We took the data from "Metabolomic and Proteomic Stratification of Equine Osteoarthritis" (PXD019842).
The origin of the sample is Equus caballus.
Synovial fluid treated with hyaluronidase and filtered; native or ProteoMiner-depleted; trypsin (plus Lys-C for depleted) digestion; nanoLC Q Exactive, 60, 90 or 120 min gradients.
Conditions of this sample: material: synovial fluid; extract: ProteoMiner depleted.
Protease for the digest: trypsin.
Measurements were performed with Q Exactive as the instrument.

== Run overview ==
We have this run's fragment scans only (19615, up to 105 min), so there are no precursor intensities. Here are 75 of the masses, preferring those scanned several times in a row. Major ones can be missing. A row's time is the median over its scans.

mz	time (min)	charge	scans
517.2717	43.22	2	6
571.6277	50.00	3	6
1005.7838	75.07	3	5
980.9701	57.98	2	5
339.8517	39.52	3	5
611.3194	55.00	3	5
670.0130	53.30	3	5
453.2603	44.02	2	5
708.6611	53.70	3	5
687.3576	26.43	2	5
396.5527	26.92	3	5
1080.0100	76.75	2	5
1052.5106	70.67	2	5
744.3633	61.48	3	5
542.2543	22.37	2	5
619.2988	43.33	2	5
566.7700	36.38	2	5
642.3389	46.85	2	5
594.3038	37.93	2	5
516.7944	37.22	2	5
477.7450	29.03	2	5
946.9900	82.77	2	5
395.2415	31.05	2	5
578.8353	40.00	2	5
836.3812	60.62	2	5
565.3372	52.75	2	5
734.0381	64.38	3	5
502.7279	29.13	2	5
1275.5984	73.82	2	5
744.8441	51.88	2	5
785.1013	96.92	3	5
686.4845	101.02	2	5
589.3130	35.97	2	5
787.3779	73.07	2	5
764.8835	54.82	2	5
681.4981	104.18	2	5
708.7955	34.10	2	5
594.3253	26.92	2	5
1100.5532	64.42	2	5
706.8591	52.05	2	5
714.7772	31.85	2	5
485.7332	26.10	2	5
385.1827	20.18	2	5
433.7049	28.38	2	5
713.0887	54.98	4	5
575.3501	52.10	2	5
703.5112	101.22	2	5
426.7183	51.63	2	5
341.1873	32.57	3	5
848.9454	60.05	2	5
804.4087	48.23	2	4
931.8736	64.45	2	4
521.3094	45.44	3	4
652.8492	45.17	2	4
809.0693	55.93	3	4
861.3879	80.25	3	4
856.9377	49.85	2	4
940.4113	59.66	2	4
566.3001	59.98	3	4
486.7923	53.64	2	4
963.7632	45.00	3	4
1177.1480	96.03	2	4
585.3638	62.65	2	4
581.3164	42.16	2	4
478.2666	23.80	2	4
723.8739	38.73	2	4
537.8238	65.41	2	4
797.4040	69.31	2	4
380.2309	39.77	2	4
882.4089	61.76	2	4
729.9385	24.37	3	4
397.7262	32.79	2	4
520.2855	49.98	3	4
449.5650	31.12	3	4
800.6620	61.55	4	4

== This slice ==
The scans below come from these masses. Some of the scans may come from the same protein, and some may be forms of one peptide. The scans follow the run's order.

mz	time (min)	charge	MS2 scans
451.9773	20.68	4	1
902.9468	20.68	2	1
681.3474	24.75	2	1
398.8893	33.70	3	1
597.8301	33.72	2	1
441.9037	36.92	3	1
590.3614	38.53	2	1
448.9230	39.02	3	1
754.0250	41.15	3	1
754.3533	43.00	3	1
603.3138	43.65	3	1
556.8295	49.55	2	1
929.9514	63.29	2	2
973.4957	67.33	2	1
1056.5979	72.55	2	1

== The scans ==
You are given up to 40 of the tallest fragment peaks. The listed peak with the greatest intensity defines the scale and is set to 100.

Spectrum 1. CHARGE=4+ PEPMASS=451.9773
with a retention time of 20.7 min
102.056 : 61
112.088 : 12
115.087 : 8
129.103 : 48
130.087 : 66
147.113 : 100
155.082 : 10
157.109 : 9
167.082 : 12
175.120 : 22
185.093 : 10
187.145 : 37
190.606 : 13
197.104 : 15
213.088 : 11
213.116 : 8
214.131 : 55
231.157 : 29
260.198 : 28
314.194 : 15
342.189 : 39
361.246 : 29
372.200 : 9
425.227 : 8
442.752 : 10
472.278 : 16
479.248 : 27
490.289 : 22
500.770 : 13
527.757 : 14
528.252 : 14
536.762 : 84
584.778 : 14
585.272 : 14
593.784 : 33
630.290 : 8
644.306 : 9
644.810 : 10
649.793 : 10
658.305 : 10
Leading candidate: RGQTSGRVDDNEETIK
Certainty: almost certain, 99%
Also possible: nothing close
Interpreted peaks: y1 at 147.113, b10²⁺ at 536.762, y1-NH3 at 130.087, imm E at 102.056, b2 at 214.131, y1-H2O at 129.103, b3 at 342.189, b11²⁺ at 593.784, y3 at 361.246, y2 at 260.198, b9²⁺ at 479.248, y4 at 490.289, y4-H2O at 472.278, a3 at 314.194, b2-NH3 at 197.104, b10-NH3²⁺ at 528.252, b11-NH3²⁺ at 585.272, b11-H2O²⁺ at 584.778, b10-H2O²⁺ at 527.757, imm R-NH3 at 112.088, b12²⁺ at 658.305, b12-NH3²⁺ at 649.793, b7²⁺ at 372.200, b4-H2O at 425.227, b4-H2O²⁺ at 213.116

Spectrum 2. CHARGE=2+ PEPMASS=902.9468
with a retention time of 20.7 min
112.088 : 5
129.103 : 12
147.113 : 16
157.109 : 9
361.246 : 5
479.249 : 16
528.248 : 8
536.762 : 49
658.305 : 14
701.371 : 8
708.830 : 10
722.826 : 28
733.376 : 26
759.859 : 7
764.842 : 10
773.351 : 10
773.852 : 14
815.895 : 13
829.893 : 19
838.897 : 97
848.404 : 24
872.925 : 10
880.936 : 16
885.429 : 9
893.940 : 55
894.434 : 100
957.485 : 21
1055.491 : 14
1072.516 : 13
Same neutral mass as scan 1, at another charge and at about the same time. The peaks in common include that scan's b9²⁺, b10²⁺, b12²⁺, y1 and y3.
Leading candidate: RGQTSGRVDDNEETIK
Certainty: highly likely, 90%
Also possible: nothing close
Interpreted peaks: prec-NH3²⁺ at 894.434, prec-H2O²⁺ at 893.940, b10²⁺ at 536.762, b13²⁺ at 722.826, y6 at 733.376, y7 at 848.404, b9 at 957.485, b15²⁺ at 829.893, b9²⁺ at 479.249, y1 at 147.113, b14²⁺+i at 773.852, b12²⁺ at 658.305, b10-NH3 at 1055.491, b10 at 1072.516, y15-H2O²⁺ at 815.895, y1-H2O at 129.103, b14²⁺ at 773.351, b14-NH3²⁺ at 764.842, b10-NH3²⁺ at 528.248, imm R-NH3 at 112.088, y3 at 361.246

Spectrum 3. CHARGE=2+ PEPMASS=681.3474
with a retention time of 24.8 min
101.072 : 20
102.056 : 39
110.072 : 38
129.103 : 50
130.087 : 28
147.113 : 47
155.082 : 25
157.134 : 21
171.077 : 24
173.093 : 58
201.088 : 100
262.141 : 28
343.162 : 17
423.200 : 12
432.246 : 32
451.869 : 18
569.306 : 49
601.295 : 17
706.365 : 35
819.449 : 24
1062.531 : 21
Leading candidate: AEVDQIHHGLDK
Certainty: almost certain, 99%
Also possible: nothing close
Interpreted peaks: b2 at 201.088, a2 at 173.093, y1-H2O at 129.103, y5 at 569.306, y1 at 147.113, imm E at 102.056, imm H at 110.072, y6 at 706.365, y4 at 432.246, y2 at 262.141, y1-NH3 at 130.087, y7 at 819.449, y9 at 1062.531, imm Q at 101.072, internal VDQ at 343.162, internal HGLD at 423.200

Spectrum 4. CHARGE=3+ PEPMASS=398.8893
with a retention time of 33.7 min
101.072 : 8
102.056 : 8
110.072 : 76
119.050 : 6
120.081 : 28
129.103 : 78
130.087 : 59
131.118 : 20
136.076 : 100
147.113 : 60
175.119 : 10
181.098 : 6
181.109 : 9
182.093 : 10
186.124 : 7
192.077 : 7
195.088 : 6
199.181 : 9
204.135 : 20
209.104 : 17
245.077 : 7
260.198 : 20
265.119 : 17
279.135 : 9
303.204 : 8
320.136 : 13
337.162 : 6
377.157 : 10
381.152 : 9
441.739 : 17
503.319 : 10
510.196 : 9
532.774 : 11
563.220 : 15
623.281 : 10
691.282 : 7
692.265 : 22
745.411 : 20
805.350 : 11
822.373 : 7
Leading candidate: LQAHGADELLK
Certainty: almost certain, 99%
Also possible: nothing close
Interpreted peaks: y1-H2O at 129.103, imm H at 110.072, y1 at 147.113, y1-NH3 at 130.087, y7 at 745.411, y2 at 260.198, y8²⁺ at 441.739, b8-NH3 at 805.350, y10-NH3²⁺ at 532.774, internal HGAD at 381.152, imm E at 102.056, imm Q at 101.072, b8 at 822.373, internal QAH at 337.162

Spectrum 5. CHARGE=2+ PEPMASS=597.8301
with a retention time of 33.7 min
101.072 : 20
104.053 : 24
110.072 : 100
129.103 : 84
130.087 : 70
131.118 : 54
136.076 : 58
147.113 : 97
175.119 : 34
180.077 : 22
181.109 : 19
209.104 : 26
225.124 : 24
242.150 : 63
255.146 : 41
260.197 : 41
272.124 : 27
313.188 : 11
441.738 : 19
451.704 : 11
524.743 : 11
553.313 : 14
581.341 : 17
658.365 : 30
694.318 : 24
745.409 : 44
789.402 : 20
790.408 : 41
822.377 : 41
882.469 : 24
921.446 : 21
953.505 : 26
Same neutral mass as scan 4, in a different charge state and at about the same time. The peaks in common include scan 4's b8, y1, y2, y7 and y8²⁺.
Leading candidate: LQAHGADELLK
Certainty: almost certain, 99%
Also possible: nothing close
Interpreted peaks: imm H at 110.072, y1 at 147.113, y1-H2O at 129.103, y1-NH3 at 130.087, b2 at 242.150, y7 at 745.409, y2 at 260.197, b8 at 822.377, internal AH at 209.104, y9 at 953.505, b2-NH3 at 225.124, y8 at 882.469, imm Q at 101.072, y8²⁺ at 441.738, internal AH-CO at 181.109, b3 at 313.188

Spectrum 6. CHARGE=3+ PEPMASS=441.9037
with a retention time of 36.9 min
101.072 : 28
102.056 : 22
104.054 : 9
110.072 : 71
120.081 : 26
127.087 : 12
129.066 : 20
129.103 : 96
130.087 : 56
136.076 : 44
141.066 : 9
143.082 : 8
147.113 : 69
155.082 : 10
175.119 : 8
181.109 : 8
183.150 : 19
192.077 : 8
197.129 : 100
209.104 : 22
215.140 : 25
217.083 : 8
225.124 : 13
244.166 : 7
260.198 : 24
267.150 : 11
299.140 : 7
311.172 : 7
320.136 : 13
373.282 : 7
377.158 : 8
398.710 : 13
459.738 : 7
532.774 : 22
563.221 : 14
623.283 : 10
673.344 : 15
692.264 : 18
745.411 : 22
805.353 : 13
Relative to scan 4, the neutral mass is about 129.04 Da heavier. Recurring here: scan 4's y1, y2 and y7.
Leading candidate: ELQAHGADELLK
Certainty: highly likely, 90%
Also possible: nothing close
Interpreted peaks: y1-H2O at 129.103, imm H at 110.072, y1 at 147.113, y1-NH3 at 130.087, imm Q at 101.072, a2 at 215.140, y2 at 260.198, y7 at 745.411, y10-NH3²⁺ at 532.774, a1 at 102.056, b8-NH3 at 805.353, b2-H2O at 225.124, y3 at 373.282

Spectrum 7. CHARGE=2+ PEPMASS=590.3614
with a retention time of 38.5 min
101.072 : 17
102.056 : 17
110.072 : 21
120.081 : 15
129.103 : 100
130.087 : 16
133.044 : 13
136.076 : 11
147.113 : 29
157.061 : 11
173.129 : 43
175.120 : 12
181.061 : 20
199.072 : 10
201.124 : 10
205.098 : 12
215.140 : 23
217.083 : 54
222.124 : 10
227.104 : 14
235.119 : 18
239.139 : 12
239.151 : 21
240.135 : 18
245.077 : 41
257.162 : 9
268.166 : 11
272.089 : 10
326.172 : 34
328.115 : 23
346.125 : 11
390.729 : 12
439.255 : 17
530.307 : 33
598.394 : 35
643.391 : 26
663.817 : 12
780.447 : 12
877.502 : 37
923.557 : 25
Leading candidate: KQPEVPGLLAK
Certainty: highly likely, 90%
Also possible: nothing close
Interpreted peaks: y1-H2O at 129.103, y6 at 598.394, y1 at 147.113, y9 at 923.557, b2-H2O at 239.151, b2-NH3 at 240.135, imm Q at 101.072, imm E at 102.056, y1-NH3 at 130.087, y2-NH3 at 201.124, b2 at 257.162
Probable co-eluting peptide: DETVSDC[Carbamidomethyl]SPHIANIGR/3 at m/z 590.94, with y1 at 175.120, b2 at 245.077, b3 at 346.125, y5 at 530.307, y6 at 643.391, y7 at 780.447, y8 at 877.502

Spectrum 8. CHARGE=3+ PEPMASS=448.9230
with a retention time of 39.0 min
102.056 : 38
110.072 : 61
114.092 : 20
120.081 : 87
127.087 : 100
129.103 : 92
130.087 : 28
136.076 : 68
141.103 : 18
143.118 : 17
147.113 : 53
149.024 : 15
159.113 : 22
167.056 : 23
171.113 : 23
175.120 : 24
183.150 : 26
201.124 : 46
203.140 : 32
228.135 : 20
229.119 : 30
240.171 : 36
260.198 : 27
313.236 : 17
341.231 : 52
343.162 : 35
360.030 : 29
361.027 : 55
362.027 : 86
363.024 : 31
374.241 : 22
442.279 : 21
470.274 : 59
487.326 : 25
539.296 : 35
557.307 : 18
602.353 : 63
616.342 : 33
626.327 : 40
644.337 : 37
Leading candidate: RLAESSVDLNLK
Certainty: almost certain, 99%
Also possible: nothing close
Interpreted peaks: b2-NH3²⁺ at 127.087, y1-H2O at 129.103, y5 at 602.353, b4 at 470.274, y1 at 147.113, b3 at 341.231, b6-H2O at 626.327, imm E at 102.056, b6 at 644.337, internal DLN at 343.162, b5-H2O at 539.296, a6 at 616.342, y1-NH3 at 130.087, y2 at 260.198, y4 at 487.326, y3 at 374.241, a4 at 442.279, b5 at 557.307, a3 at 313.236

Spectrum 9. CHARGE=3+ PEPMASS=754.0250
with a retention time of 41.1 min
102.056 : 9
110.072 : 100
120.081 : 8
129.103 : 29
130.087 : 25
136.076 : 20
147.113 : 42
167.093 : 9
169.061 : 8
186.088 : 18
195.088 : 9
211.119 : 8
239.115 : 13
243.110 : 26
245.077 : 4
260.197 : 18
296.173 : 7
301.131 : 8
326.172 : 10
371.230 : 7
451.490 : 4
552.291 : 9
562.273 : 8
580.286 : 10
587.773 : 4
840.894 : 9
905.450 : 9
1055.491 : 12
Leading candidate: ANGVTHPIDYHTTDYADEIK
Certainty: highly likely, 90%
Also possible: nothing close
Interpreted peaks: imm H at 110.072, y1 at 147.113, y1-H2O at 129.103, b3 at 243.110, y1-NH3 at 130.087, imm Y at 136.076, b2 at 186.088, y2 at 260.197, internal TH at 239.115, y9 at 1055.491, internal PID at 326.172, b6 at 580.286, y14²⁺ at 840.894, b9 at 905.450, a6 at 552.291, imm E at 102.056, internal YH at 301.131, b2-NH3 at 169.061, internal TH-CO at 211.119, b6-H2O at 562.273, y3-H2O at 371.230, y10-H2O²⁺ at 587.773, internal DE at 245.077

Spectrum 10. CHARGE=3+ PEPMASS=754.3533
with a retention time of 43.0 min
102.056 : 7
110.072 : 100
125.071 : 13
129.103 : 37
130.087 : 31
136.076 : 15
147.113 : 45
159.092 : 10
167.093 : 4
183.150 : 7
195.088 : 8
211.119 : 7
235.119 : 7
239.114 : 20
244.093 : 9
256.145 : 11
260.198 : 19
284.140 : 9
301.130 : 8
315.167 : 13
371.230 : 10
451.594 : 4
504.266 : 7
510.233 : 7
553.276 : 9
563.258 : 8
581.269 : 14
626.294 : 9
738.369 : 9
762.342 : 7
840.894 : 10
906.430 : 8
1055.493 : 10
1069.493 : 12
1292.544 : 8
Against scan 9, this peptide measures about 0.98 Da heavier. Shared peaks include that scan's y1, y2, y9 and y14²⁺. Moved by the same mass: scan 9's b3 to 244.093, b6 to 581.269, b9 to 906.430.
Leading candidate: AN[Deamidated]GVTHPIDYHTTDYADEIK
Certainty: highly likely, 85%
Also possible: nothing close
Interpreted peaks: imm H at 110.072, y1 at 147.113, y1-H2O at 129.103, y1-NH3 at 130.087, internal TH at 239.114, y2 at 260.198, imm Y at 136.076, b6 at 581.269, b10 at 1069.493, y9 at 1055.493, y14²⁺ at 840.894, y3-H2O at 371.230, y6 at 738.369, b3 at 244.093, a6 at 553.276, internal PIDYH at 626.294, internal YH at 301.130, b6-H2O at 563.258, b9 at 906.430, internal HP at 235.119, b14²⁺ at 762.342, imm E at 102.056, internal TH-CO at 211.119, y4 at 504.266

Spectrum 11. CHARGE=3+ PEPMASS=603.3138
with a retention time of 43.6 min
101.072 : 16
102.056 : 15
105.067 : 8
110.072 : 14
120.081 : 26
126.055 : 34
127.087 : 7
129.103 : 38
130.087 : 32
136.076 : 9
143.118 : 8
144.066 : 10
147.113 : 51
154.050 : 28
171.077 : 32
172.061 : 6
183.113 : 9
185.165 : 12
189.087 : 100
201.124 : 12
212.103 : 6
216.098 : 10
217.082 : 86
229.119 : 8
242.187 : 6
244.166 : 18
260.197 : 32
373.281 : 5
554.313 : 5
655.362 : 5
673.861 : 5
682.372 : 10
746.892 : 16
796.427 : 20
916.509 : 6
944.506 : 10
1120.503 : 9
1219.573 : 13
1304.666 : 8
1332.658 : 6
Leading candidate: SEVEQQRDFTSQILK
Certainty: almost certain, 99%
Also possible: nothing close
Interpreted peaks: a2 at 189.087, b2 at 217.082, y1 at 147.113, y1-H2O at 129.103, y1-NH3 at 130.087, y2 at 260.197, imm F at 120.081, y13²⁺ at 796.427, imm Q at 101.072, y12²⁺ at 746.892, imm E at 102.056, internal EV-CO at 201.124, internal SQ at 216.098, y11²⁺ at 682.372, internal EV at 229.119, y2-H2O at 242.187, y11-NH3²⁺ at 673.861, y9²⁺ at 554.313, y3 at 373.281

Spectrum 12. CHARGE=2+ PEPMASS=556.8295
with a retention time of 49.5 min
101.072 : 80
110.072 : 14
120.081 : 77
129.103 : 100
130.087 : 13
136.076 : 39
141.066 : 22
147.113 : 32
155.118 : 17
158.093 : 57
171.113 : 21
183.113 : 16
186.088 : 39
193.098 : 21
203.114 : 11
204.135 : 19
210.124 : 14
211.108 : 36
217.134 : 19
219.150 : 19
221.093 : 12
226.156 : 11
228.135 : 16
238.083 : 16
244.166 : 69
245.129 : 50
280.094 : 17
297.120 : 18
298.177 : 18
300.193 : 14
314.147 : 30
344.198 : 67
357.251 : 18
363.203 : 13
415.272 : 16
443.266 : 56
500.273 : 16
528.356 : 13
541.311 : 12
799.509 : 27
Leading candidate: NAQPFVVLPK
Certainty: almost certain, 99%
Also possible: nothing close
Interpreted peaks: y1-H2O at 129.103, imm Q at 101.072, imm F at 120.081, y2 at 244.166, internal PFV at 344.198, a2 at 158.093, internal PFVV at 443.266, b2 at 186.088, y1 at 147.113, b3 at 314.147, y7 at 799.509, b3-NH3 at 297.120, y3 at 357.251, y1-NH3 at 130.087, y2-H2O at 226.156

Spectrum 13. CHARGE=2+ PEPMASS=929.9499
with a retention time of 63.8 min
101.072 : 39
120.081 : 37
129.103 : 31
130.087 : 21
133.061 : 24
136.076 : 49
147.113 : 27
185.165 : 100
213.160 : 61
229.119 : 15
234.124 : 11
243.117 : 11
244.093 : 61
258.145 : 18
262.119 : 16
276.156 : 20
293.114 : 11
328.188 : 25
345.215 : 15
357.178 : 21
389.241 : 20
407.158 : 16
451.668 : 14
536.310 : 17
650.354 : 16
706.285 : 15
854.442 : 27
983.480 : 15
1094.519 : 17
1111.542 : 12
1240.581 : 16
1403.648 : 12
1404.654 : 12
Leading candidate: VLDQYEQEGFNFLEK
Certainty: almost certain, 99%
Also possible: nothing close
Interpreted peaks: a2 at 185.165, internal DQ at 244.093, b2 at 213.160, imm Y at 136.076, imm Q at 101.072, imm F at 120.081, y1-H2O at 129.103, y7 at 854.442, y1 at 147.113, b3 at 328.188, y1-NH3 at 130.087, internal LDQ at 357.178, y3 at 389.241, y2 at 276.156, y2-H2O at 258.145, y9-NH3 at 1094.519, y4 at 536.310, internal DQY at 407.158, y10 at 1240.581, y5 at 650.354, internal FN at 262.119, y8 at 983.480, internal LD at 229.119, y11+i at 1404.654, y9 at 1111.542, y11 at 1403.648, internal YE at 293.114, internal FN-CO at 234.124

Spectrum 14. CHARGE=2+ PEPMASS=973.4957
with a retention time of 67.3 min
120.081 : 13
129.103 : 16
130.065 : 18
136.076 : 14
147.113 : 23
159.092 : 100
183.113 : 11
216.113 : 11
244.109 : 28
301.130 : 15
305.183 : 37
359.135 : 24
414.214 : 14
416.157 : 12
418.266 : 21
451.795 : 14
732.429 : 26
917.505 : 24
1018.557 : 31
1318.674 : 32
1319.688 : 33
Leading candidate: IGWGDVGGWTGQGGSILGTK
Certainty: highly likely, 90%
Also possible: nothing close
Interpreted peaks: imm W at 159.092, y3 at 305.183, y14+i at 1319.688, y14 at 1318.674, y11 at 1018.557, internal GW at 244.109, y8 at 732.429, internal WGD at 359.135, y10 at 917.505, y1 at 147.113, y4 at 418.266, y1-H2O at 129.103, internal GWG at 301.130, b4 at 414.214, internal GWGD at 416.157, internal GW-CO at 216.113

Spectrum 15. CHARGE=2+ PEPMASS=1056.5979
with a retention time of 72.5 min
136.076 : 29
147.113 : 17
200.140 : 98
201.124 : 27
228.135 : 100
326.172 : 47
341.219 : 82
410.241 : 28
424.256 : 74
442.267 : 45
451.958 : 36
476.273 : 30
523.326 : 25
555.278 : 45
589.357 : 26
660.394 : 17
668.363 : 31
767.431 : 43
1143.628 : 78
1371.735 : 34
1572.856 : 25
Leading candidate: NLLTVTVEVPVESAALVTEK
Certainty: highly likely, 90%
Also possible: nothing close
Interpreted peaks: b2 at 228.135, a2 at 200.140, b3 at 341.219, y11 at 1143.628, b4-H2O at 424.256, internal EVP at 326.172, internal PVESAA at 555.278, b4 at 442.267, y13 at 1371.735, y4 at 476.273, internal TV at 201.124, y5 at 589.357, b5-H2O at 523.326, y1 at 147.113, y6 at 660.394

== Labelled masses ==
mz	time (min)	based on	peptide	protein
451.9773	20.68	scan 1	RGQTSGRVDDNEETIK	AK1
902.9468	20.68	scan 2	RGQTSGRVDDNEETIK	AK1
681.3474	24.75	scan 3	AEVDQIHHGLDK	ASL
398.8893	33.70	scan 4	LQAHGADELLK	ARPC2
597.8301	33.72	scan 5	LQAHGADELLK	ARPC2
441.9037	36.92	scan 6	ELQAHGADELLK	ARPC2
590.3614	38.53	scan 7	KQPEVPGLLAK	NIBAN1
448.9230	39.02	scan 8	RLAESSVDLNLK	ATG7
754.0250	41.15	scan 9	ANGVTHPIDYHTTDYADEIK	VAT1
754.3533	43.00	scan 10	AN[Deamidated]GVTHPIDYHTTDYADEIK	VAT1
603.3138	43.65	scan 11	SEVEQQRDFTSQILK	NIBAN1
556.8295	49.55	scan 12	NAQPFVVLPK	NIBAN1
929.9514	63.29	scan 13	VLDQYEQEGFNFLEK	ATG7
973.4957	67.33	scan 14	IGWGDVGGWTGQGGSILGTK	PFKP
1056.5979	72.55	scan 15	NLLTVTVEVPVESAALVTEK	NIBAN1

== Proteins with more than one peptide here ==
- Scans 4, 5 and 6: 2 peptides of Arp2/3 complex 34 kDa subunit (ARPC2, F7APR4). These scans cover residues 66-77 of its 301 residues.
- Scans 7, 11, 12 and 15: 4 peptides of Niban apoptosis regulator 1 (NIBAN1, A0A9L0THA7). These scans cover residues 46-60, 151-160, 626-636 and 714-733 of its 937 residues.
- Scans 8 and 13: 2 peptides of Ubiquitin-like modifier-activating enzyme ATG7 (ATG7, A0A3Q2LU36). These scans cover residues 380-391 and 706-720 of its 756 residues.